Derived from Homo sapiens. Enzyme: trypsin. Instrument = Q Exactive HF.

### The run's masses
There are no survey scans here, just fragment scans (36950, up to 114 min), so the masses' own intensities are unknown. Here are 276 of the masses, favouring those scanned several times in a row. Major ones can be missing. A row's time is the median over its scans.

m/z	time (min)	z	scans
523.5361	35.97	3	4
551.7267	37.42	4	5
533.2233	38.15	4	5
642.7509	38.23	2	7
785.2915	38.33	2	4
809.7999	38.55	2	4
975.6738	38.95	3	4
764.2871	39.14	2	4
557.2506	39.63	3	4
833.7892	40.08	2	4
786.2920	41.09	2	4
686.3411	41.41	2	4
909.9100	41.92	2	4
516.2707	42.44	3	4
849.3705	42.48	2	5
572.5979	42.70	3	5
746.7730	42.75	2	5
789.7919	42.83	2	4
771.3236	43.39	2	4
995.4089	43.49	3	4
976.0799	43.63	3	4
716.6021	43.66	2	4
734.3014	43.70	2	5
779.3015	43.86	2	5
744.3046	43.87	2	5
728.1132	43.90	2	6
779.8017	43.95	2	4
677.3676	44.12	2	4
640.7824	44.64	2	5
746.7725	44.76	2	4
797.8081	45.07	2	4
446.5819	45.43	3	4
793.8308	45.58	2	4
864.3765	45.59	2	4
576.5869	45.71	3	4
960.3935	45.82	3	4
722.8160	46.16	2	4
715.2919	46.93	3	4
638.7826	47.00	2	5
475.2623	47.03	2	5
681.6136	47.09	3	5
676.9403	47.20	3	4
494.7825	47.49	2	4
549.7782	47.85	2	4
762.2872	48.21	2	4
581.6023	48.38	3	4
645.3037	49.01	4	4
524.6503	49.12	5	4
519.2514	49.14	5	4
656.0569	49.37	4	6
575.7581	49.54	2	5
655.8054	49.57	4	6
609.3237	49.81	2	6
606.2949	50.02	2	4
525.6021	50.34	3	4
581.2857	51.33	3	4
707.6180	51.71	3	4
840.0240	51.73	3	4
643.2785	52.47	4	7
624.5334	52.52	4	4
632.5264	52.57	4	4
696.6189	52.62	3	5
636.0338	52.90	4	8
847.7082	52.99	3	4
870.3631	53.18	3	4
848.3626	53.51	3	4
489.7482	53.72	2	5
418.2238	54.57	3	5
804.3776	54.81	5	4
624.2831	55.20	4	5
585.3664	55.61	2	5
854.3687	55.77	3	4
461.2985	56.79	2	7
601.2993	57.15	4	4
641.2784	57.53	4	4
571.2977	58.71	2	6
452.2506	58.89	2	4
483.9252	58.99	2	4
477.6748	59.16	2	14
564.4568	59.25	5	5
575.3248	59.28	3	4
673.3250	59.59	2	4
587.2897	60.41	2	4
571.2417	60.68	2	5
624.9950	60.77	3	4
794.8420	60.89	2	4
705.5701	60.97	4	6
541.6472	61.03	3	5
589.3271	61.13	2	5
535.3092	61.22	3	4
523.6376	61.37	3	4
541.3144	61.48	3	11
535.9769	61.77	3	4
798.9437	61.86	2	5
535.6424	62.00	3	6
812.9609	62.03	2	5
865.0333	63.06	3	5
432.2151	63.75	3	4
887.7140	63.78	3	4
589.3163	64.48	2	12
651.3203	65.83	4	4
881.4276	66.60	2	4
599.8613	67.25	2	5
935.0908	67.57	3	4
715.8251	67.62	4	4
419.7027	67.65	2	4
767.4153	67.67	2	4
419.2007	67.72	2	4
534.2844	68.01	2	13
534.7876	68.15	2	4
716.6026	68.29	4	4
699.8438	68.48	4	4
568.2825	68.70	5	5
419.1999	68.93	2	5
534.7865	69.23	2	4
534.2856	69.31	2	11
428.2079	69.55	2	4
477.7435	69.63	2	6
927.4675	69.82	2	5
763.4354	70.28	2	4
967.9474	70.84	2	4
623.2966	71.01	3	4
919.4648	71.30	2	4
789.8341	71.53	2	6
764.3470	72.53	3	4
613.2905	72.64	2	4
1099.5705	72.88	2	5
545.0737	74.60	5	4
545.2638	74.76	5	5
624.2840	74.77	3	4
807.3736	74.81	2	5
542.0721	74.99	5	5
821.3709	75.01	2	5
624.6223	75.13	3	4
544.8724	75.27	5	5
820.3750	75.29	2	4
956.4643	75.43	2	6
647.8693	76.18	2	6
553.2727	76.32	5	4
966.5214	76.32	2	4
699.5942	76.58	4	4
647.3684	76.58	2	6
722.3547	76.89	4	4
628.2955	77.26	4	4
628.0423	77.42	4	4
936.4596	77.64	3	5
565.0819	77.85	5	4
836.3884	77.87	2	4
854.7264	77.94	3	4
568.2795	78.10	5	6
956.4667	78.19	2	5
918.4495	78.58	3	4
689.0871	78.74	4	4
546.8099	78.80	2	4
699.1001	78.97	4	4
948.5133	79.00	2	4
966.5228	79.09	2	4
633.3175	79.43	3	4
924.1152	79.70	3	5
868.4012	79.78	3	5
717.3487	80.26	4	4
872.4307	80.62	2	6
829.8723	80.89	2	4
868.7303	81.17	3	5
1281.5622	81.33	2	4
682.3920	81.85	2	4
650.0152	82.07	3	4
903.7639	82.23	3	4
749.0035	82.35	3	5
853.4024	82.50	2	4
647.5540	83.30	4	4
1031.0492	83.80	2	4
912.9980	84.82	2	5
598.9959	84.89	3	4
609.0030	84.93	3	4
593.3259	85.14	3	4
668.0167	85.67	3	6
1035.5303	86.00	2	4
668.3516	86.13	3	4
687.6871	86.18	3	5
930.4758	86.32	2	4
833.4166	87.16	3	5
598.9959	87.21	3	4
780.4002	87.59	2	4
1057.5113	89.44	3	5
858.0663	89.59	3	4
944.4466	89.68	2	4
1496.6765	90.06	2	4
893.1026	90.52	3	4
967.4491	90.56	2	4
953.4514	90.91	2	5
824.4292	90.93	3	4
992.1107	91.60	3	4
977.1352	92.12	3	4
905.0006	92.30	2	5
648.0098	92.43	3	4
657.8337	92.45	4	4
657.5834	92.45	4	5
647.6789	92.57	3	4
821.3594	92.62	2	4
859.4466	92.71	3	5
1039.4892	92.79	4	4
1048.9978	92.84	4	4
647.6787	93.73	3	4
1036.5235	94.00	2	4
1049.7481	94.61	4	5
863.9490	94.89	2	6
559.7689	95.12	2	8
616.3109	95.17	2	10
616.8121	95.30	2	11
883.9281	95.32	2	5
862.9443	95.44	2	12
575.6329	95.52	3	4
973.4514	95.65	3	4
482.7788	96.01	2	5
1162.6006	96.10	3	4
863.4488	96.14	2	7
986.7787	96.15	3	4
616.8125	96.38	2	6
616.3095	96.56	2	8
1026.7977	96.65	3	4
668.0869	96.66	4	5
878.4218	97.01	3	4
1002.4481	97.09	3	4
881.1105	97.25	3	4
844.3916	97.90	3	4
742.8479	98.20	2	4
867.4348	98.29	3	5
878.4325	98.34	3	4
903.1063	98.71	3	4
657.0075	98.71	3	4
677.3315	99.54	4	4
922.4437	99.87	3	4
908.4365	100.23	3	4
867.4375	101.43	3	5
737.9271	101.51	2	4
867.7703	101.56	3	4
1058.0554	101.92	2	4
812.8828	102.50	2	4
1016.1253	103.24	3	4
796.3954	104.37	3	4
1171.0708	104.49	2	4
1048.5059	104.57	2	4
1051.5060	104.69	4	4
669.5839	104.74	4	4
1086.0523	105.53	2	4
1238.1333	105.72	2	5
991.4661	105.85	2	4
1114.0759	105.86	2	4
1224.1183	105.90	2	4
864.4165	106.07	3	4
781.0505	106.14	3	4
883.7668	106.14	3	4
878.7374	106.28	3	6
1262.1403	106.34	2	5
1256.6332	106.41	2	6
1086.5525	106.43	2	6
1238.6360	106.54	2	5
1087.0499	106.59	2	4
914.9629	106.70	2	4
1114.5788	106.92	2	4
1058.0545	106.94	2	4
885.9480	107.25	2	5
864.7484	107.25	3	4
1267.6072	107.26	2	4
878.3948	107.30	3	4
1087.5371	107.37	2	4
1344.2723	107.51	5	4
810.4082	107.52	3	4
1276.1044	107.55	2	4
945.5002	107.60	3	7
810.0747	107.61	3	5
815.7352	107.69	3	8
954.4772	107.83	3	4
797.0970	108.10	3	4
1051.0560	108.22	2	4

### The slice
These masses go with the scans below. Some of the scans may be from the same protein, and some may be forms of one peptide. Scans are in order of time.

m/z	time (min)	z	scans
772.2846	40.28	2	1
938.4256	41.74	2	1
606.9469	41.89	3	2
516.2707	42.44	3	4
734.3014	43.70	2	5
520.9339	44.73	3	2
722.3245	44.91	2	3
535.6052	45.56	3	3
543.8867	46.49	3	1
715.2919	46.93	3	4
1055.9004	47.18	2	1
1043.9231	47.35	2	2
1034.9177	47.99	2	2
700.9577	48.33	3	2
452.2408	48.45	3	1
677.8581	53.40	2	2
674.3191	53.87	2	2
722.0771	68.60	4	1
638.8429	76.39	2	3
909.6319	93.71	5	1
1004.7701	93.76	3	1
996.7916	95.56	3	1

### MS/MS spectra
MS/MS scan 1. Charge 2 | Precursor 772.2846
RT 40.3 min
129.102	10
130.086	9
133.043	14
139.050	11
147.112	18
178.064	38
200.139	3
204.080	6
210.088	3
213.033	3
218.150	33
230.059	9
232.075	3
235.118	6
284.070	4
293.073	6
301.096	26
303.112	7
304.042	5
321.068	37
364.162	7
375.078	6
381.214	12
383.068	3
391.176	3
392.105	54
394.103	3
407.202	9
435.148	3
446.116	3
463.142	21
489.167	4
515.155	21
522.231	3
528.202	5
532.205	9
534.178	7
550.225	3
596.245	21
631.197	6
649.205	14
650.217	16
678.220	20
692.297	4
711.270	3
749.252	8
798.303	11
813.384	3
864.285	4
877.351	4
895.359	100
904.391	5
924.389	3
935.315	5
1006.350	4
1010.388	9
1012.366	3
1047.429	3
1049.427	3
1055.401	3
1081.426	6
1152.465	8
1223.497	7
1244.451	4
Explained peaks: y1 at 147.112, y2 at 218.150, y3 at 381.214, y4 at 532.205, y6 at 798.303, y7 at 895.359, y8 at 1010.388, y9 at 1081.426, y10 at 1152.465, y11 at 1223.497, b2 at 321.068, b3 at 392.105, b4 at 463.142, b5 at 534.178, b6 at 649.205, b9 at 1012.366, y1-H2O at 129.102, y1-NH3 at 130.086, y2-H2O at 200.139, y7-H2O at 877.351, b6-H2O at 631.197, a1 at 133.043, a2 at 293.073, a4 at 435.148, int. C[Carbamidomethyl]A-CO at 204.080, int. C[Carbamidomethyl]A at 232.075, int. PH at 235.118, int. C[Carbamidomethyl]AA at 303.112, int. PHE at 364.162, int. PHEC[Trioxidation] at 515.155, int. PHEC[Trioxidation]Y at 678.220, int. PHEC[Trioxidation]YA at 749.252
Proposed sequence: C[Carbamidomethyl]C[Carbamidomethyl]AAADPHEC[Trioxidation]YAK, strong
Protein: Albumin (ALB, P02768)

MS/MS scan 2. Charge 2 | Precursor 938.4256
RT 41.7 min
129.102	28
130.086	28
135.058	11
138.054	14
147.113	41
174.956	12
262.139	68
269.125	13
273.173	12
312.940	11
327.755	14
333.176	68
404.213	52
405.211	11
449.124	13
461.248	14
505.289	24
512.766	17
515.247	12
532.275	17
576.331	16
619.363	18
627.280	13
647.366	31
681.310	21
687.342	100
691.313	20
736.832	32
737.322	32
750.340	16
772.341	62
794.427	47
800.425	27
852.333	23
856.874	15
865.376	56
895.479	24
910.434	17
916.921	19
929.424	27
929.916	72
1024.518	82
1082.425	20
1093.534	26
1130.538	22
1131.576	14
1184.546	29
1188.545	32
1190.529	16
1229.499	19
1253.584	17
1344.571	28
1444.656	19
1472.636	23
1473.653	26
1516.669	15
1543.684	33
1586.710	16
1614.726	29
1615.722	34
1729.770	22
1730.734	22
Explained peaks: y1 at 147.113, y2 at 262.139, y3 at 333.176, y4 at 404.213, y5 at 532.275, y7 at 852.333, y9 at 1082.425, y10 at 1229.499, b3 at 505.289, b4 at 576.331, b5 at 647.366, b6 at 794.427, b7 at 895.479, b8 at 1024.518, b8²⁺ at 512.766, b9 at 1184.546, b10 at 1344.571, b11 at 1472.636, b11²⁺ at 736.832, b12 at 1543.684, b12²⁺ at 772.341, b13 at 1614.726, b14 at 1729.770, b14²⁺ at 865.376, y1-H2O at 129.102, y1-NH3 at 130.086, y5-NH3 at 515.247, b14-NH3²⁺ at 856.874, a11 at 1444.656, precursor-H2O²⁺ at 929.424, precursor-NH3²⁺ at 929.916, int. C[Carbamidomethyl]C[Carbamidomethyl]Q at 449.124, b13 isotope at 1615.722
Proposed sequence: RYK[Carbamidomethyl]AAFTEC[Carbamidomethyl]C[Carbamidomethyl]QAADK, moderate; else [Carbamidomethyl]-RYKAAFTEC[Carbamidomethyl]C[Carbamidomethyl]QAADK, very weak
Localization is not certain.
Protein: Albumin (ALB, P02768), if the peptide is right

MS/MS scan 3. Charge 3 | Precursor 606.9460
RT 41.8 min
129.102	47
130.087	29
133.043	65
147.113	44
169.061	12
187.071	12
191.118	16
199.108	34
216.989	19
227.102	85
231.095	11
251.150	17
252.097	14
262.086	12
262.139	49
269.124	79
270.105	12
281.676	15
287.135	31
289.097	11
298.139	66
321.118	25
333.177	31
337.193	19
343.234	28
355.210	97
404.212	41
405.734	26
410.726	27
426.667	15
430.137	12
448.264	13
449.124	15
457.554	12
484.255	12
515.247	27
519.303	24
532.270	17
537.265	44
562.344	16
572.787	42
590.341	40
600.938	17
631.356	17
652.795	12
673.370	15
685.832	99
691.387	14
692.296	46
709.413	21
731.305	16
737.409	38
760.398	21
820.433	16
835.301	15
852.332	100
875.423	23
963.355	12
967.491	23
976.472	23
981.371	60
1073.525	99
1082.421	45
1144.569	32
Explained peaks: y1 at 147.113, y2 at 262.139, y3 at 333.177, y4 at 404.212, y5 at 532.270, y6 at 692.296, y7 at 852.332, y7²⁺ at 426.667, y8 at 981.371, y9 at 1082.421, b3 at 448.264, b4 at 519.303, b5 at 590.341, b6 at 737.409, b8 at 967.491, b8²⁺ at 484.255, y1-H2O at 129.102, y1-NH3 at 130.087, y5-NH3 at 515.247, y7-NH3 at 835.301, y8-H2O at 963.355, b4-H2O²⁺ at 251.150, b7-H2O at 820.433, b7-H2O²⁺ at 410.726, a5 at 562.344, a6 at 709.413, precursor-H2O³⁺ at 600.938, int. C[Carbamidomethyl]C[Carbamidomethyl]Q at 449.124, imm C(cam) at 133.043
Proposed sequence: RYKAAFTEC[Carbamidomethyl]C[Carbamidomethyl]QAADK, very strong
Protein: Albumin (ALB, P02768)
Likely interfering peptide: EGTC[Carbamidomethyl]PEAPTDEC[Carbamidomethyl]KPVK, charge 3, m/z 606.60; its peaks: b2 at 187.071, y3 at 343.234, y5 at 631.356, y6 at 760.398, y7 at 875.423, y8 at 976.472, y9 at 1073.525, y10 at 1144.569

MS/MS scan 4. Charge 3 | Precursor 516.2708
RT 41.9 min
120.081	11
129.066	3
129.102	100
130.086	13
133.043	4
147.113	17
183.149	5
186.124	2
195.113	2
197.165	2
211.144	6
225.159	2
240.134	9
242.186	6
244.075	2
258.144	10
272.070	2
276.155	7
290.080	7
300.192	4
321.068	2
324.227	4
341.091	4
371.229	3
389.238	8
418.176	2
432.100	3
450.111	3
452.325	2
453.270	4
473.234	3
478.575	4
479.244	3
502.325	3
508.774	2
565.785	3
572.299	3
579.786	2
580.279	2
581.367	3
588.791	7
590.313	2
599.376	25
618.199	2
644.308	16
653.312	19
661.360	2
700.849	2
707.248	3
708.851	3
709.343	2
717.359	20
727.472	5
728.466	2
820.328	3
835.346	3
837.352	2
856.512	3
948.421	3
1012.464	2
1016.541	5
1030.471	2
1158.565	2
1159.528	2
Explained peaks: y1 at 147.113, y2 at 276.155, y3 at 389.238, y4 at 502.325, y5 at 599.376, y5²⁺ at 300.192, y6 at 727.472, y7 at 856.512, y8 at 1016.541, y8²⁺ at 508.774, y9²⁺ at 588.791, y10²⁺ at 653.312, y11²⁺ at 717.359, y11³⁺ at 478.575, b2 at 242.186, b3 at 371.229, b6 at 820.328, b7 at 948.421, b9 at 1158.565, b9²⁺ at 579.786, b11²⁺ at 700.849, y1-H2O at 129.102, y1-NH3 at 130.086, y2-H2O at 258.144, y5-H2O at 581.367, y9-NH3²⁺ at 580.279, y10-H2O²⁺ at 644.308, y11-NH3²⁺ at 708.851, b2-NH3 at 225.159, int. PL-CO at 183.149, int. PL at 211.144, int. EC[Carbamidomethyl]-H2O at 272.070, int. EC[Carbamidomethyl] at 290.080, int. C[Carbamidomethyl]C[Carbamidomethyl] at 321.068, int. PLL at 324.227, int. KEC[Carbamidomethyl] at 418.176, int. EC[Carbamidomethyl]C[Carbamidomethyl]-H2O at 432.100, int. EC[Carbamidomethyl]C[Carbamidomethyl] at 450.111, int. KPLL at 452.325, int. PLLE at 453.270, imm C(cam) at 133.043
Proposed sequence: LKEC[Carbamidomethyl]C[Carbamidomethyl]EKPLLEK, very strong
Protein: Albumin (ALB, P02768)

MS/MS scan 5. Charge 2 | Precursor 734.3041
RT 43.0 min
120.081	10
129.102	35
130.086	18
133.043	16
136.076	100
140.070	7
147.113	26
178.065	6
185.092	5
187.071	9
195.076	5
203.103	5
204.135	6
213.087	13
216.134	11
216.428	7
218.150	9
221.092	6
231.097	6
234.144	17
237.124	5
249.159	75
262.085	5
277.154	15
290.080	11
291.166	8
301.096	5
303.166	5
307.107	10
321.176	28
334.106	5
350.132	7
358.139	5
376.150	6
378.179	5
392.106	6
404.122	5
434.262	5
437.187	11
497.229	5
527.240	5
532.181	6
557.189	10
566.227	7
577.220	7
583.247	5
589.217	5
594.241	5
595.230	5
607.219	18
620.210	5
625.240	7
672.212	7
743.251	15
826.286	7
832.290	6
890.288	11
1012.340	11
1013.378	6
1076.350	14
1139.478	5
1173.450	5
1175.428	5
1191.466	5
Explained peaks: y1 at 147.113, y2 at 234.144, y3 at 321.176, y4 at 434.262, b2 at 277.154, b3 at 437.187, b4 at 566.227, y1-H2O at 129.102, y1-NH3 at 130.086, y2-H2O at 216.134, y3-H2O at 303.166, y10-H2O at 1173.450, a2 at 249.159, int. C[Carbamidomethyl]E-CO at 262.085, int. C[Carbamidomethyl]E at 290.080, int. C[Carbamidomethyl]EN at 404.122, int. C[Carbamidomethyl]ENQ at 532.181, imm C(cam) at 133.043, imm Y at 136.076
Proposed sequence: YIC[Carbamidomethyl]ENQDSISSK plus an aluminium ion in place of three protons (+23.958 Da), site not determined, strong
Protein: Albumin (ALB, P02768)

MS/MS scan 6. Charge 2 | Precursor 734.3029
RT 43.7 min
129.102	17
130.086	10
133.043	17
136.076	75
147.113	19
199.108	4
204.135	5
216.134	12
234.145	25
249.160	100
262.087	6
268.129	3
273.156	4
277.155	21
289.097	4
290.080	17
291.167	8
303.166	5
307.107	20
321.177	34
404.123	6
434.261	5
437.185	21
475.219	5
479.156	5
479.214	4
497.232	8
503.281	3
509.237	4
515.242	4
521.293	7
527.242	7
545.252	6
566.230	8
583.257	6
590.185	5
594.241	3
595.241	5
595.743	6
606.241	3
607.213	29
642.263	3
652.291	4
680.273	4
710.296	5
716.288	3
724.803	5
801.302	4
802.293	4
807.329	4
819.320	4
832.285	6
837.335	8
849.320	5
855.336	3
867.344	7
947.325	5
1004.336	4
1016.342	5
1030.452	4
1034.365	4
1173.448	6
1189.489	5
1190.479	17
Same precursor as scan 5. A modification may sit on another residue here, which would move the fragments between the two sites. Recurring here: scan 5's b2, b3, y1, y2, y3 and y4.
Explained peaks: y1 at 147.113, y2 at 234.145, y3 at 321.177, y4 at 434.261, y5 at 521.293, b2 at 277.155, b3 at 437.185, b4 at 590.185, b6 at 832.285, y1-H2O at 129.102, y1-NH3 at 130.086, y2-H2O at 216.134, y3-H2O at 303.166, y5-H2O at 503.281, y10-H2O at 1173.448, b8-H2O at 1016.342, a2 at 249.160, imm C(cam) at 133.043, imm Y at 136.076
Proposed sequence: YIC[Carbamidomethyl]ENQDSISSK with an aluminium ion in place of three protons (+23.958 Da) (unlocalised), strong
Protein: Albumin (ALB, P02768)

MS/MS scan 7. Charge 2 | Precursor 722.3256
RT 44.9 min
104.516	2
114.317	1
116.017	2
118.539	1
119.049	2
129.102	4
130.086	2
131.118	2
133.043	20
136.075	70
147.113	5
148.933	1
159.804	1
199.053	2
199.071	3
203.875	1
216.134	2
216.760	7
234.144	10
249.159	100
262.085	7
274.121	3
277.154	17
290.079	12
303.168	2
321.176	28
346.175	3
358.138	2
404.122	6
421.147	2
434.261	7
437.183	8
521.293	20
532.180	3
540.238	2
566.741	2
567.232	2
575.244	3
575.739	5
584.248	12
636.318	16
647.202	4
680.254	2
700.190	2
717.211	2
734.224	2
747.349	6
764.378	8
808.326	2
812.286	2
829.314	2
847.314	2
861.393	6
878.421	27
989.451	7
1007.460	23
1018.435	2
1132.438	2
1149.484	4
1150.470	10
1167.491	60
Relative to scan 6, this peptide measures about 23.95 Da lighter. Recurring here: that scan's b2, b3, y1, y2, y3, y4 and y5. Moved by the same mass: scan 6's b6 to 808.326.
Explained peaks: y1 at 147.113, y2 at 234.144, y3 at 321.176, y4 at 434.261, y5 at 521.293, y6 at 636.318, y7 at 764.378, y8 at 878.421, y9 at 1007.460, y10 at 1167.491, y10²⁺ at 584.248, b2 at 277.154, b3 at 437.183, b6 at 808.326, y1-H2O at 129.102, y1-NH3 at 130.086, y2-H2O at 216.134, y3-H2O at 303.168, y7-NH3 at 747.349, y8-NH3 at 861.393, y9-H2O at 989.451, y10-H2O at 1149.484, y10-NH3 at 1150.470, y10-H2O²⁺ at 575.244, y10-NH3²⁺ at 575.739, a2 at 249.159, int. C[Carbamidomethyl]E-CO at 262.085, int. IC[Carbamidomethyl] at 274.121, int. C[Carbamidomethyl]E at 290.079, int. NQD at 358.138, int. C[Carbamidomethyl]EN at 404.122, int. C[Carbamidomethyl]ENQ at 532.180, imm C(cam) at 133.043, imm Y at 136.075
Proposed sequence: YIC[Carbamidomethyl]ENQDSISSK, very strong
Protein: Albumin (ALB, P02768)

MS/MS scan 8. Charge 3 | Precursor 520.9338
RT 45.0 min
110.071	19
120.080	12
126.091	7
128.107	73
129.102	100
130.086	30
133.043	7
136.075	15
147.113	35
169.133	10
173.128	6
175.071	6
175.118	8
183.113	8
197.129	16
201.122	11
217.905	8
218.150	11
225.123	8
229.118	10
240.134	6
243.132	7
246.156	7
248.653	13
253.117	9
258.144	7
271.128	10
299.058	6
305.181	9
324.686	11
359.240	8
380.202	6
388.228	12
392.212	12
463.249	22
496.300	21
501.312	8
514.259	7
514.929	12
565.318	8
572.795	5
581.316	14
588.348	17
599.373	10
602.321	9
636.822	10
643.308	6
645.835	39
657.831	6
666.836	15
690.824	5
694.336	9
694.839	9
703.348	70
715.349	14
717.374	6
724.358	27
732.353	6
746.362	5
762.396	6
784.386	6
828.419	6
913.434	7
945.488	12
Explained peaks: y1 at 147.113, y2 at 218.150, y3 at 305.181, y4 at 392.212, y5 at 463.249, y7²⁺ at 324.686, y11²⁺ at 581.316, y12²⁺ at 645.835, y13²⁺ at 703.348, b2 at 271.128, b6 at 784.386, b7 at 913.434, y1-H2O at 129.102, y1-NH3 at 130.086, y2-NH3 at 201.122, y8-H2O²⁺ at 380.202, y11-NH3²⁺ at 572.795, y12-H2O²⁺ at 636.822, y13-H2O²⁺ at 694.336, y13-NH3²⁺ at 694.839, b2-H2O at 253.117, a1 at 128.107, a2 at 243.132, precursor-H2O³⁺ at 514.929, int. SS at 175.071, int. DELR at 514.259
Proposed sequence: [Acetyl]-LDELRDEGKASSAK, moderate
Protein: Albumin (ALB, P02768), if the peptide is right

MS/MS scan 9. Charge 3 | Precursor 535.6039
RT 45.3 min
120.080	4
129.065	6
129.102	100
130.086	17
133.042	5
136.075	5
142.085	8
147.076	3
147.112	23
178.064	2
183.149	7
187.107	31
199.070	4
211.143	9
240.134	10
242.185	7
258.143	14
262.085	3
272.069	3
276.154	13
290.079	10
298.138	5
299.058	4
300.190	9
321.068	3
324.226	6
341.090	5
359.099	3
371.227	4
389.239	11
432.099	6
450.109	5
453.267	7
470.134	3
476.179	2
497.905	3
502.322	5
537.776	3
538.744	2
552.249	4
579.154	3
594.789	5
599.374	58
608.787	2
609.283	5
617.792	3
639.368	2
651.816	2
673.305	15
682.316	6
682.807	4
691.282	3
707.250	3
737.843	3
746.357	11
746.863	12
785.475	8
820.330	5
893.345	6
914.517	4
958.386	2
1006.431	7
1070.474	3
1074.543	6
Compared with scan 4, the neutral mass is about 58.00 Da heavier. Recurring here: that scan's b3, b6, y1, y2, y3, y4, y5 and y5²⁺. Moved by the same mass, divided by the ion's charge: that scan's b7 to 1006.431, b9²⁺ to 608.787, y6 to 785.475, y7 to 914.517, y8 to 1074.543.
Explained peaks: y1 at 147.112, y2 at 276.154, y3 at 389.239, y4 at 502.322, y5 at 599.374, y5²⁺ at 300.190, y6 at 785.475, y7 at 914.517, y8 at 1074.543, y8²⁺ at 537.776, y9²⁺ at 617.792, y10²⁺ at 682.316, y11²⁺ at 746.357, y11³⁺ at 497.905, b2 at 242.185, b3 at 371.227, b5 at 691.282, b6 at 820.330, b7 at 1006.431, b8²⁺ at 552.249, b9²⁺ at 608.787, y1-H2O at 129.102, y1-NH3 at 130.086, y2-H2O at 258.143, y9-NH3²⁺ at 609.283, y10-H2O²⁺ at 673.305, y11-NH3²⁺ at 737.843, int. PL-CO at 183.149, int. PL at 211.143, int. EC[Carbamidomethyl]-CO at 262.085, int. EC[Carbamidomethyl]-H2O at 272.069, int. EC[Carbamidomethyl] at 290.079, int. C[Carbamidomethyl]C[Carbamidomethyl] at 321.068, int. PLL at 324.226, int. EC[Carbamidomethyl]C[Carbamidomethyl]-H2O at 432.099, int. EC[Carbamidomethyl]C[Carbamidomethyl] at 450.109, int. PLLE at 453.267, int. C[Carbamidomethyl]EK[Carboxymethyl] at 476.179, int. EC[Carbamidomethyl]C[Carbamidomethyl]E at 579.154, imm C(cam) at 133.042, y11²⁺ isotope at 746.863
Proposed sequence: LKEC[Carbamidomethyl]C[Carbamidomethyl]EK[Carboxymethyl]PLLEK, moderate
Protein: Albumin (ALB, P02768), if the peptide is right

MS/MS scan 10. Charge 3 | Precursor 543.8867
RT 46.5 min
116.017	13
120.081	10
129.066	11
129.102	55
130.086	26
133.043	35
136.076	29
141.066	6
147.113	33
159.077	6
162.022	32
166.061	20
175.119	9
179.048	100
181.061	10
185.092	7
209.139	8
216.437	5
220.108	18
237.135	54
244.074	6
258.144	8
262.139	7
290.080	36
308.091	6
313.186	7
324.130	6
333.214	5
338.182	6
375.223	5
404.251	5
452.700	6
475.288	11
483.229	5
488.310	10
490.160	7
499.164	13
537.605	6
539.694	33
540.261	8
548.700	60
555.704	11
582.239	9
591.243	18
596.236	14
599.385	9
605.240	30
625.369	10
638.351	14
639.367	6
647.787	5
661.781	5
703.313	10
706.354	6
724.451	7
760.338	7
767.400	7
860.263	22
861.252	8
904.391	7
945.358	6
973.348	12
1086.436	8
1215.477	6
Explained peaks: y1 at 179.048, y2 at 308.091, b2 at 237.135, b3 at 338.182, b9²⁺ at 548.700, b10²⁺ at 605.240, b11²⁺ at 661.781, y2-H2O at 290.080, b9-H2O²⁺ at 539.694, b10-H2O²⁺ at 596.236, a2 at 209.139, imm C(cam) at 133.043
Proposed sequence: VHTEC[Carbamidomethyl]C[Carbamidomethyl]HGDLLEC[Carbamidomethyl], very strong
Protein: Albumin (ALB, P02768)

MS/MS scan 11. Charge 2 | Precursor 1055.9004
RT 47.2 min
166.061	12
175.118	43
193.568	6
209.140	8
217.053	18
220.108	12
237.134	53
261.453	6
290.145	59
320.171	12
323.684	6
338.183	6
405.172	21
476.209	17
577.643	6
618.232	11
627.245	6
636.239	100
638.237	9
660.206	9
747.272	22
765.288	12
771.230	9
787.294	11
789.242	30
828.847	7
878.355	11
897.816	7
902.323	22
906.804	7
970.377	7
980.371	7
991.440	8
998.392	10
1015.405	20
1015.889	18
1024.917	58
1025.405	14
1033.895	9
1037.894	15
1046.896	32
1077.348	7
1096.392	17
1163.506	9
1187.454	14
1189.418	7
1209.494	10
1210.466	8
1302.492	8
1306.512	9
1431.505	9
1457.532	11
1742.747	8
Against scan 10, the neutral mass is about 481.15 Da heavier. The peaks in common include that scan's b2 and b3. Shifted by that mass: scan 10's y2 to 789.242 (y6 here).
Explained peaks: y1 at 175.118, y2 at 290.145, y3 at 405.172, y4 at 476.209, y5 at 636.239, y6 at 789.242, y7 at 902.323, y8 at 1015.405, y10 at 1187.454, b2 at 237.134, b3 at 338.183, b9 at 1096.392, y5-H2O at 618.232, y6-H2O at 771.230, y11-H2O at 1306.512, b3-H2O at 320.171, a2 at 209.140, precursor-H2O²⁺ at 1046.896
Proposed sequence: VHTEC[Carbamidomethyl]C[Carbamidomethyl]HGDLLEC[Carbamidomethyl]ADDR plus an aluminium ion in place of three protons (+23.958 Da), site not determined, strong
Protein: Albumin (ALB, P02768)

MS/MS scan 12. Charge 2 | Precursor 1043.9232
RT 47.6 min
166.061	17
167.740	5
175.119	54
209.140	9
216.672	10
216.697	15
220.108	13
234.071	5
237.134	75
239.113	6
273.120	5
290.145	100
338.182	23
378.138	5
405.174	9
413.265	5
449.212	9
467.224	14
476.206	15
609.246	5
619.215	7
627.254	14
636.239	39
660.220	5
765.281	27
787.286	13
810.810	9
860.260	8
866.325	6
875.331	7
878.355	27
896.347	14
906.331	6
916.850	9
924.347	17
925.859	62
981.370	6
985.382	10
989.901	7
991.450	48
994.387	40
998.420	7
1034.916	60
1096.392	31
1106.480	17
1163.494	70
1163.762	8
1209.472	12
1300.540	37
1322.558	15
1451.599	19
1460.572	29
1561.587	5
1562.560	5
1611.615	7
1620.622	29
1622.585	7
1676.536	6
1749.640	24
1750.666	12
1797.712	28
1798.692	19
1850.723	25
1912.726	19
Compared with scan 11, this peptide measures about 23.95 Da lighter. Recurring here: that scan's b2, b3, b9, y1, y2, y3, y4 and y5. Shifted by that mass: scan 11's y6 to 765.281, y7 to 878.355, y8 to 991.450, y10 to 1163.494.
Explained peaks: y1 at 175.119, y2 at 290.145, y3 at 405.174, y4 at 476.206, y5 at 636.239, y6 at 765.281, y7 at 878.355, y8 at 991.450, y9 at 1106.480, y10 at 1163.494, y11 at 1300.540, y12 at 1460.572, y13 at 1620.622, y13²⁺ at 810.810, y14 at 1749.640, y14²⁺ at 875.331, y15 at 1850.723, y15²⁺ at 925.859, y16²⁺ at 994.387, b2 at 237.134, b3 at 338.182, b4 at 467.224, b5 at 627.254, b6 at 787.286, b7 at 924.347, b8 at 981.370, b9 at 1096.392, b10 at 1209.472, b11 at 1322.558, b12 at 1451.599, b13 at 1611.615, b15 at 1797.712, b16 at 1912.726, y2-NH3 at 273.120, y5-NH3 at 619.215, y14-H2O²⁺ at 866.325, y15-H2O²⁺ at 916.850, y16-H2O²⁺ at 985.382, b4-H2O at 449.212, b5-H2O at 609.246, b7-H2O at 906.331, a2 at 209.140, a7 at 896.347, precursor-H2O²⁺ at 1034.916, int. HT at 239.113
Proposed sequence: VHTEC[Carbamidomethyl]C[Carbamidomethyl]HGDLLEC[Carbamidomethyl]ADDR, very strong
Protein: Albumin (ALB, P02768)

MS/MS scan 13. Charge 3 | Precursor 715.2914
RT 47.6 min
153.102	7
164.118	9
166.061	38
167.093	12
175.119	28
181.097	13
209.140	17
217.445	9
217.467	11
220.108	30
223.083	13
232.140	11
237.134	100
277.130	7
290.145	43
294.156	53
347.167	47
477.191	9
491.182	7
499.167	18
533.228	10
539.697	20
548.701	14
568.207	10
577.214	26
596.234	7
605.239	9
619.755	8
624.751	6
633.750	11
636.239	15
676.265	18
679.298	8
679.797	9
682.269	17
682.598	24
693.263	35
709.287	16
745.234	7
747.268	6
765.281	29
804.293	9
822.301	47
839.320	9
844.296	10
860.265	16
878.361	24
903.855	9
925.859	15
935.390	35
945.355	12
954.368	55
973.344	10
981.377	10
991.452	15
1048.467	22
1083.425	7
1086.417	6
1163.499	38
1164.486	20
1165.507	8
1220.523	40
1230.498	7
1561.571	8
Explained peaks: y1 at 175.119, y2 at 347.167, y4 at 533.228, y5 at 693.263, y6 at 822.301, y7 at 935.390, y8 at 1048.467, y9 at 1163.499, y10 at 1220.523, y11²⁺ at 679.298, y13²⁺ at 839.320, y14²⁺ at 903.855, y15²⁺ at 954.368, y16³⁺ at 682.269, b2 at 237.134, b8 at 981.377, b8²⁺ at 491.182, b9²⁺ at 548.701, b10²⁺ at 605.239, y6-H2O at 804.293, y15-H2O²⁺ at 945.355, b9-H2O²⁺ at 539.697, b10-H2O²⁺ at 596.234, a2 at 209.140, precursor-H2O³⁺ at 709.287, y11²⁺ isotope at 679.797, y16³⁺ isotope at 682.598
Proposed sequence: VHTEC[Carbamidomethyl]C[Carbamidomethyl]HGDLLEC[Carbamidomethyl]ADD[Carbamidomethyl]R, weak; else VHTEC[Carbamidomethyl]C[Carbamidomethyl]HGDLLEC[Carbamidomethyl]AD[Carbamidomethyl]DR, very weak
Localization is not certain.
Protein: Albumin (ALB, P02768), if the peptide is right

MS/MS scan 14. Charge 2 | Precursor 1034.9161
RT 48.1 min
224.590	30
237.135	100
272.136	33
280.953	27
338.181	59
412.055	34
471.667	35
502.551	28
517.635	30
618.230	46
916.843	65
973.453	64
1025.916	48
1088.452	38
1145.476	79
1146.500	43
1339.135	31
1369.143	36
Explained peaks: y2 at 272.136, y5 at 618.230, y8 at 973.453, y9 at 1088.452, y10 at 1145.476, y15²⁺ at 916.843, b2 at 237.135, b3 at 338.181, precursor-H2O²⁺ at 1025.916
Proposed sequence: VHTEC[Carbamidomethyl]C[Carbamidomethyl]HGDLLEC[Carbamidomethyl]ADD[Dehydrated]R, very weak
Protein: Albumin (ALB, P02768), if the peptide is right

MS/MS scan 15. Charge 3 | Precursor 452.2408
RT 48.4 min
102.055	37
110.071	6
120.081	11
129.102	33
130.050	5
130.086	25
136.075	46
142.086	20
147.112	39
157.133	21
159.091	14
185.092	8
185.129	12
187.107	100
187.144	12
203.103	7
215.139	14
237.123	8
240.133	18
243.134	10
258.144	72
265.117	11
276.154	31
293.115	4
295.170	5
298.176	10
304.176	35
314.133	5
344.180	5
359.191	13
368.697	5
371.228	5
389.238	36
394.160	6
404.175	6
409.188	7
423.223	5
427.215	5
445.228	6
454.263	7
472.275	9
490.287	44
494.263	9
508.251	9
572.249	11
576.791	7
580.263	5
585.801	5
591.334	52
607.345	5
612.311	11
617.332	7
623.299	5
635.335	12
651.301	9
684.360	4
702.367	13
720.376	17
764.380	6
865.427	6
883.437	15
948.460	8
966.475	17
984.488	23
Explained peaks: y1 at 147.112, y2 at 276.154, y3 at 389.238, y4 at 490.287, y5 at 591.334, y6 at 720.376, y7 at 883.437, y8 at 984.488, y9²⁺ at 585.801, b2 at 185.129, b3 at 371.228, b4 at 472.275, b5 at 635.335, b6 at 764.380, b7 at 865.427, b8 at 966.475, y1-H2O at 129.102, y1-NH3 at 130.086, y2-H2O at 258.144, y6-H2O at 702.367, y9-H2O²⁺ at 576.791, y10-H2O²⁺ at 612.311, b4-H2O at 454.263, b5-H2O at 617.332, b8-H2O at 948.460, a2 at 157.133, a5 at 607.345, int. TT-H2O at 185.092, int. TL-CO at 187.144, int. TT at 203.103, int. TL at 215.139, int. TY-CO at 237.123, int. LE at 243.134, int. TY at 265.117, int. YE at 293.115, int. TLE at 344.180, int. AK[Carboxymethyl]T at 359.191, int. TYE at 394.160, int. ETTL at 445.228, int. K[Carboxymethyl]TYE at 580.263, imm E at 102.055, imm Y at 136.075
Proposed sequence: LAK[Carboxymethyl]TYETTLEK, moderate
Protein: Albumin (ALB, P02768), if the peptide is right

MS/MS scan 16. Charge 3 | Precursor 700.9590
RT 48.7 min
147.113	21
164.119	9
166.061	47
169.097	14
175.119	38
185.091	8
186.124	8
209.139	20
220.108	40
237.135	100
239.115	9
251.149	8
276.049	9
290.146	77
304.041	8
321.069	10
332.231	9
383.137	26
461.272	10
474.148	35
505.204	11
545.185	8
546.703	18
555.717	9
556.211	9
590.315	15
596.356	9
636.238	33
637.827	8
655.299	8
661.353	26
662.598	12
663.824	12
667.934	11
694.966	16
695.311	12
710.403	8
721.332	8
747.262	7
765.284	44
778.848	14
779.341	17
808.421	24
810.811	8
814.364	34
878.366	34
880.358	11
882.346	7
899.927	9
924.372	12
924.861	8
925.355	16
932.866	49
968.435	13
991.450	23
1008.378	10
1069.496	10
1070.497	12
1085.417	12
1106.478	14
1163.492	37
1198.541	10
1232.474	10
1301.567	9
Compared with scan 12, this peptide measures about 14.02 Da heavier. Shared peaks include scan 12's y2, y5, y6, y7, y8, y9, y10 and y13²⁺. Shifted by that mass, divided by the ion's charge: scan 12's y14²⁺ to 882.346, y15²⁺ to 932.866.
Explained peaks: y1 at 175.119, y2 at 290.146, y5 at 636.238, y6 at 765.284, y7 at 878.366, y8 at 991.450, y9 at 1106.478, y10 at 1163.492, y13²⁺ at 810.811, y14²⁺ at 882.346, y15²⁺ at 932.866, y16³⁺ at 667.934, b2 at 237.135, b9-H2O²⁺ at 546.703, a2 at 209.139, int. HT at 239.115, int. C[Carbamidomethyl]C[Carbamidomethyl] at 321.069
Proposed sequence: VHTE[Methyl]C[Carbamidomethyl]C[Carbamidomethyl]HGDLLEC[Carbamidomethyl]ADDR, strong
Protein: Albumin (ALB, P02768)

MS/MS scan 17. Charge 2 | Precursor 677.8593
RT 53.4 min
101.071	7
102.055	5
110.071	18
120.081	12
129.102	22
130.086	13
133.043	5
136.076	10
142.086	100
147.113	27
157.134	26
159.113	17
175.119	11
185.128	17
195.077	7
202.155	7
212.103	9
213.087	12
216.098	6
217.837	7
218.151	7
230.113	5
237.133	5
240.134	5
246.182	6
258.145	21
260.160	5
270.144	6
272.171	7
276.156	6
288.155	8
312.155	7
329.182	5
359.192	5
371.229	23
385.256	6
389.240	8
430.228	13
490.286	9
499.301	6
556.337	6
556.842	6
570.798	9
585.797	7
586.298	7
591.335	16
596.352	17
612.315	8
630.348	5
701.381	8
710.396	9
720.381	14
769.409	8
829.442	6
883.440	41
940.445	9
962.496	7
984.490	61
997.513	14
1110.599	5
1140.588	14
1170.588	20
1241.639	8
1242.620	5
Explained peaks: y1 at 147.113, y2 at 276.156, y3 at 389.240, y4 at 490.286, y5 at 591.335, y6 at 720.381, y7 at 883.440, y8 at 984.490, y9 at 1170.588, y9²⁺ at 585.797, b2 at 185.128, b3 at 371.229, y1-H2O at 129.102, y1-NH3 at 130.086, y2-H2O at 258.145, y10-H2O²⁺ at 612.315, a2 at 157.134, int. K[Carboxymethyl]T-CO at 260.160, int. K[Carboxymethyl]T-H2O at 270.144, int. K[Carboxymethyl]T at 288.155, int. AK[Carboxymethyl]T at 359.192, imm E at 102.055, imm Y at 136.076, y9²⁺ isotope at 586.298
Proposed sequence: LAK[Carboxymethyl]TYETTLEK, moderate
Protein: Albumin (ALB, P02768), if the peptide is right

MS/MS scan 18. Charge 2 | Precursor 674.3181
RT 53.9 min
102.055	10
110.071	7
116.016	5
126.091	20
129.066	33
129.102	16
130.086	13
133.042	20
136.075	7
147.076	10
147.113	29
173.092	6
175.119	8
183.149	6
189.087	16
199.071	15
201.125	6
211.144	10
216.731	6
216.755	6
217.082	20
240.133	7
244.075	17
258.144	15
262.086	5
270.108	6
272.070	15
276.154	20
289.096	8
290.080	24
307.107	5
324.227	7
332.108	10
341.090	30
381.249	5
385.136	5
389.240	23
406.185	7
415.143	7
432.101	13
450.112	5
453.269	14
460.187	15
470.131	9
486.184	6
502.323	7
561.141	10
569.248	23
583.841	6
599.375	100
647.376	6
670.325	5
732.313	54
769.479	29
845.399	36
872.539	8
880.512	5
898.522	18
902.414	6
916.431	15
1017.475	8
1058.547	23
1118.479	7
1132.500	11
Against scan 4, the neutral mass is about 199.17 Da lighter. The peaks in common include that scan's y1, y2, y3, y4 and y5.
Explained peaks: y1 at 147.113, y2 at 276.154, y3 at 389.240, y4 at 502.323, y5 at 599.375, y6 at 769.479, y7 at 898.522, y8 at 1058.547, b2 at 290.080, b3 at 450.112, y1-H2O at 129.102, y1-NH3 at 130.086, y2-H2O at 258.144, y7-H2O at 880.512, b2-H2O at 272.070, b3-H2O at 432.101, b4-H2O at 561.141, b6-NH3²⁺ at 415.143, a1 at 102.055, a2 at 262.086, int. PL-CO at 183.149, int. PL at 211.144, int. PLL at 324.227, int. K[Acetyl]PL at 381.249, int. PLLE at 453.269, int. C[Carbamidomethyl]EK[Acetyl] at 460.187, imm K(ac)-NH3 at 126.091, imm C(cam) at 133.042
Proposed sequence: EC[Carbamidomethyl]C[Carbamidomethyl]EK[Acetyl]PLLEK, strong
Protein: Albumin (ALB, P02768)

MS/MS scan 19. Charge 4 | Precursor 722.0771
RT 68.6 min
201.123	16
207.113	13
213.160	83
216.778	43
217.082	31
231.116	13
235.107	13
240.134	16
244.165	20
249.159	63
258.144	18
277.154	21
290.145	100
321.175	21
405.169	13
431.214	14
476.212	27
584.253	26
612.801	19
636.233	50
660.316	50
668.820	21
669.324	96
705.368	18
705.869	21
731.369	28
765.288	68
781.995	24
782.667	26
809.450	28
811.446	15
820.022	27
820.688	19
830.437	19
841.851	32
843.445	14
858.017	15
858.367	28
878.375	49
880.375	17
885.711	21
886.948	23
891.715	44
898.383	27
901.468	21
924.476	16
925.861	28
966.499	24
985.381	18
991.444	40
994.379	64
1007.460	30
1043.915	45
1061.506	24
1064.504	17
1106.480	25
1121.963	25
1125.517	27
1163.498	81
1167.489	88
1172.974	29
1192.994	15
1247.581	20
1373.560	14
Against scan 12, this peptide measures about 798.45 Da heavier. Recurring here: that scan's y4, y5, y6, y8, y9, y10, y15²⁺ and y16²⁺.
Explained peaks: y2 at 290.145, y3 at 405.169, y4 at 476.212, y5 at 636.233, y6 at 765.288, y7 at 878.375, y8 at 991.444, y9 at 1106.480, y10 at 1163.498, y15²⁺ at 925.861, y16²⁺ at 994.379, y17²⁺ at 1043.915, y18²⁺ at 1121.963, y19³⁺ at 781.995, y21³⁺ at 858.017, y22³⁺ at 891.715, b2 at 213.160, b19²⁺ at 1125.517, y16-H2O²⁺ at 985.381, int. VT at 201.123, int. TD at 217.082, int. TK[Formyl]-H2O at 240.134, int. TK[Formyl] at 258.144, int. TDLT at 431.214
Proposed sequence: LVTDLTK[Formyl]VHTEC[Carbamidomethyl]C[Carbamidomethyl]HGDLLEC[Carbamidomethyl]ADDR, weak; else LVTDLT[Formyl]KVHTEC[Carbamidomethyl]C[Carbamidomethyl]HGDLLEC[Carbamidomethyl]ADDR, very weak; else LVT[Formyl]DLTKVHTEC[Carbamidomethyl]C[Carbamidomethyl]HGDLLEC[Carbamidomethyl]ADDR, very weak
Localization is not certain.
Protein: Albumin (ALB, P02768)

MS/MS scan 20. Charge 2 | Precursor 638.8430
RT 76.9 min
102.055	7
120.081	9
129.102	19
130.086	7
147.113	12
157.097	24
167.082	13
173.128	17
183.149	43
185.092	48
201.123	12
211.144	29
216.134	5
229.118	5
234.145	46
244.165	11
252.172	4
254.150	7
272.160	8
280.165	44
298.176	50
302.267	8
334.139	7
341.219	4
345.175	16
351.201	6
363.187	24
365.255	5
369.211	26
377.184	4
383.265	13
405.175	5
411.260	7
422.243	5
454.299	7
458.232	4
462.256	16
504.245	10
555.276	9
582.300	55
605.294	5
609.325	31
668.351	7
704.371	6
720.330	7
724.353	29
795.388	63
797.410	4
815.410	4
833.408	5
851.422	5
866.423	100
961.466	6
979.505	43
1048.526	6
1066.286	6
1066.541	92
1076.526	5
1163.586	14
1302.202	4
Explained peaks: y1 at 147.113, y2 at 234.145, y3 at 363.187, y4 at 462.256, y5 at 609.325, y6 at 724.353, y7 at 795.388, y8 at 866.423, y9 at 979.505, y10 at 1066.541, y11 at 1163.586, y11²⁺ at 582.300, b2 at 211.144, b3 at 298.176, b4 at 411.260, y1-H2O at 129.102, y1-NH3 at 130.086, y2-H2O at 216.134, y3-H2O at 345.175, y10-H2O at 1048.526, b3-H2O at 280.165, a2 at 183.149, a4 at 383.265, int. PS-CO at 157.097, int. PS-H2O at 167.082, int. SL-CO at 173.128, int. PS at 185.092, int. SL at 201.123, int. VE at 229.118, int. SLA-H2O at 254.150, int. SLA at 272.160, int. ADF at 334.139, int. PSLA at 369.211, int. AADF at 405.175, int. PSLAAD at 555.276, imm E at 102.055, imm F at 120.081
Proposed sequence: LPSLAADFVESK, very strong
Protein: Albumin (ALB, P02768)

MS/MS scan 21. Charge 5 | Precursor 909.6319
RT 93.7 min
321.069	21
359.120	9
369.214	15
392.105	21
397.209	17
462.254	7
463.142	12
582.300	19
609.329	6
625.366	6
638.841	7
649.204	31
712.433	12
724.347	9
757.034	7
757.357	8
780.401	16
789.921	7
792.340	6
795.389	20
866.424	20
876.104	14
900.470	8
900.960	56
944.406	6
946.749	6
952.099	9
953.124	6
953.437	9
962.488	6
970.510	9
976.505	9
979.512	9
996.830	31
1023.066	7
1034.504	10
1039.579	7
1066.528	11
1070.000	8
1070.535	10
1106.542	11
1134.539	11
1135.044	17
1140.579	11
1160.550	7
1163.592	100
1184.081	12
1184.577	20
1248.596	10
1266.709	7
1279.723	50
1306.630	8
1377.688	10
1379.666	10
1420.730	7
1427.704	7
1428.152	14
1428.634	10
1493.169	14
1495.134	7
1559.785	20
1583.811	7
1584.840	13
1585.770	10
Explained peaks: no ion series assigned
Proposed sequence: none found

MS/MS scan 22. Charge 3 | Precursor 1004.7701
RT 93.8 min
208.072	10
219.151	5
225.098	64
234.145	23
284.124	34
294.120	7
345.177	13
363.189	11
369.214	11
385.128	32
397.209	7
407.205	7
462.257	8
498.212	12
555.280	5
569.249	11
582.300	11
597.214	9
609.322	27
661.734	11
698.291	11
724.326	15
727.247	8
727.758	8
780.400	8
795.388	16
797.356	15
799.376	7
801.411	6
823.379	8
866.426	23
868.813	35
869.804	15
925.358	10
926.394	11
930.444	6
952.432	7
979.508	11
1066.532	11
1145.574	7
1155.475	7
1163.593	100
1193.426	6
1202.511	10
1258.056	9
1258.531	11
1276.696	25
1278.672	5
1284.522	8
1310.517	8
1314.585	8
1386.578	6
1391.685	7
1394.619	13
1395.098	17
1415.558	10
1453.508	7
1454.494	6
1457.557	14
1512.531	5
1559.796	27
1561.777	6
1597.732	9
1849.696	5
Relative to scan 20, this peptide measures about 1735.62 Da heavier. Shared peaks include that scan's y4, y5, y7, y8, y9, y10, y11 and y11²⁺.
Explained peaks: y2 at 234.145, y3 at 363.189, y4 at 462.257, y5 at 609.322, y7 at 795.388, y8 at 866.426, y9 at 979.508, y10 at 1066.532, y11 at 1163.593, y11²⁺ at 582.300, y15 at 1559.796, y15²⁺ at 780.400, y23²⁺ at 1258.056, y24²⁺ at 1314.585, b2 at 225.098, b3 at 385.128, b4 at 498.212, b5 at 569.249, b6 at 698.291, b7 at 797.356, b8 at 926.394, b10 at 1193.426, b10²⁺ at 597.214, b11²⁺ at 661.734, b12 at 1453.508, b12²⁺ at 727.247, b15²⁺ at 868.813, b16 at 1849.696, b16²⁺ at 925.358, y3-H2O at 345.177, y11-H2O at 1145.574, int. PAD at 284.124, int. PSLA at 369.214, int. PADL at 397.209, int. PSLAAD at 555.280
Proposed sequence: SHC[Carbamidomethyl]IAEVENDEMPADLPSLAADFVESK + a calcium ion in place of two protons (+37.947 Da) (site open), strong
Protein: Albumin (ALB, P02768)

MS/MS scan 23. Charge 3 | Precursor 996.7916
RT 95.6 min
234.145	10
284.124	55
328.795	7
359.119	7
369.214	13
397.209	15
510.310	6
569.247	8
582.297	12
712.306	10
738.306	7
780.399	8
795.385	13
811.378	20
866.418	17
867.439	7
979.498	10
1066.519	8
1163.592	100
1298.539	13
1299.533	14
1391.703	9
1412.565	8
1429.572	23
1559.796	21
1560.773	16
Explained peaks: y2 at 234.145, y7 at 795.385, y8 at 866.418, y9 at 979.498, y11 at 1163.592, y11²⁺ at 582.297, y13 at 1391.703, y15 at 1559.796, y15²⁺ at 780.399, b5 at 569.247, b6 at 712.306, b7 at 811.378, b11 at 1298.539, b12 at 1429.572, int. PAD at 284.124, int. END at 359.119, int. PSLA at 369.214, int. PADL at 397.209, b11 isotope at 1299.533
Proposed sequence: SHC[Carbamidomethyl]IAE[Methyl]VENDEMPADLPSLAADFVESK, weak
Protein: Albumin (ALB, P02768), if the peptide is right

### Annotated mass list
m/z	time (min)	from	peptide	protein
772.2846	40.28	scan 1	C[Carbamidomethyl]C[Carbamidomethyl]AAADPHEC[Trioxidation]YAK	ALB
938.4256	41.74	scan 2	RYK[Carbamidomethyl]AAFTEC[Carbamidomethyl]C[Carbamidomethyl]QAADK (uncertain)	ALB, if the peptide is right
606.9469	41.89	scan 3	RYKAAFTEC[Carbamidomethyl]C[Carbamidomethyl]QAADK	ALB
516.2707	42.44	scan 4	LKEC[Carbamidomethyl]C[Carbamidomethyl]EKPLLEK	ALB
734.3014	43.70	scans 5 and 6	YIC[Carbamidomethyl]ENQDSISSK with an aluminium ion in place of three protons (+23.958 Da); the site is not settled	ALB
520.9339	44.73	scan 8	[Acetyl]-LDELRDEGKASSAK (uncertain)	ALB, if the peptide is right
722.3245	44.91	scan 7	YIC[Carbamidomethyl]ENQDSISSK	ALB
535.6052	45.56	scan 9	LKEC[Carbamidomethyl]C[Carbamidomethyl]EK[Carboxymethyl]PLLEK (uncertain)	ALB, if the peptide is right
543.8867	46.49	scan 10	VHTEC[Carbamidomethyl]C[Carbamidomethyl]HGDLLEC[Carbamidomethyl]	ALB
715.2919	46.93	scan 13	VHTEC[Carbamidomethyl]C[Carbamidomethyl]HGDLLEC[Carbamidomethyl]ADD[Carbamidomethyl]R (only a guess)	ALB, if the peptide is right
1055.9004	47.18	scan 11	VHTEC[Carbamidomethyl]C[Carbamidomethyl]HGDLLEC[Carbamidomethyl]ADDR + an aluminium ion in place of three protons (+23.958 Da) (site open)	ALB
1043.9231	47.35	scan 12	VHTEC[Carbamidomethyl]C[Carbamidomethyl]HGDLLEC[Carbamidomethyl]ADDR	ALB
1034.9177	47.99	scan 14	VHTEC[Carbamidomethyl]C[Carbamidomethyl]HGDLLEC[Carbamidomethyl]ADD[Dehydrated]R (only a guess)	ALB, if the peptide is right
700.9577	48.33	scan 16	VHTE[Methyl]C[Carbamidomethyl]C[Carbamidomethyl]HGDLLEC[Carbamidomethyl]ADDR	ALB
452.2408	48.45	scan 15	LAK[Carboxymethyl]TYETTLEK (uncertain)	ALB, if the peptide is right
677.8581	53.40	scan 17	LAK[Carboxymethyl]TYETTLEK (uncertain)	ALB, if the peptide is right
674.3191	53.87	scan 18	EC[Carbamidomethyl]C[Carbamidomethyl]EK[Acetyl]PLLEK	ALB
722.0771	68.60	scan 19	LVTDLTK[Formyl]VHTEC[Carbamidomethyl]C[Carbamidomethyl]HGDLLEC[Carbamidomethyl]ADDR (site uncertain)	ALB
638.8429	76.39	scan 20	LPSLAADFVESK	ALB
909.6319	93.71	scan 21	unknown	-
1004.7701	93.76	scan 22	SHC[Carbamidomethyl]IAEVENDEMPADLPSLAADFVESK with a calcium ion in place of two protons (+37.947 Da) (unlocalised)	ALB
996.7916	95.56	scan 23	SHC[Carbamidomethyl]IAE[Methyl]VENDEMPADLPSLAADFVESK (only a guess)	ALB, if the peptide is right

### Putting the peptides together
- Scans 1, 3, 4, 5, 6, 7, 10, 11, 12, 16, 18, 19, 20 and 22: 10 peptides of Albumin (ALB, P02768). These scans cover residues 184-198, 258-281, 287-337 and 384-396 of its 609 residues. Scans 2, 8, 9, 13, 14, 15, 17 and 23 may belong here too.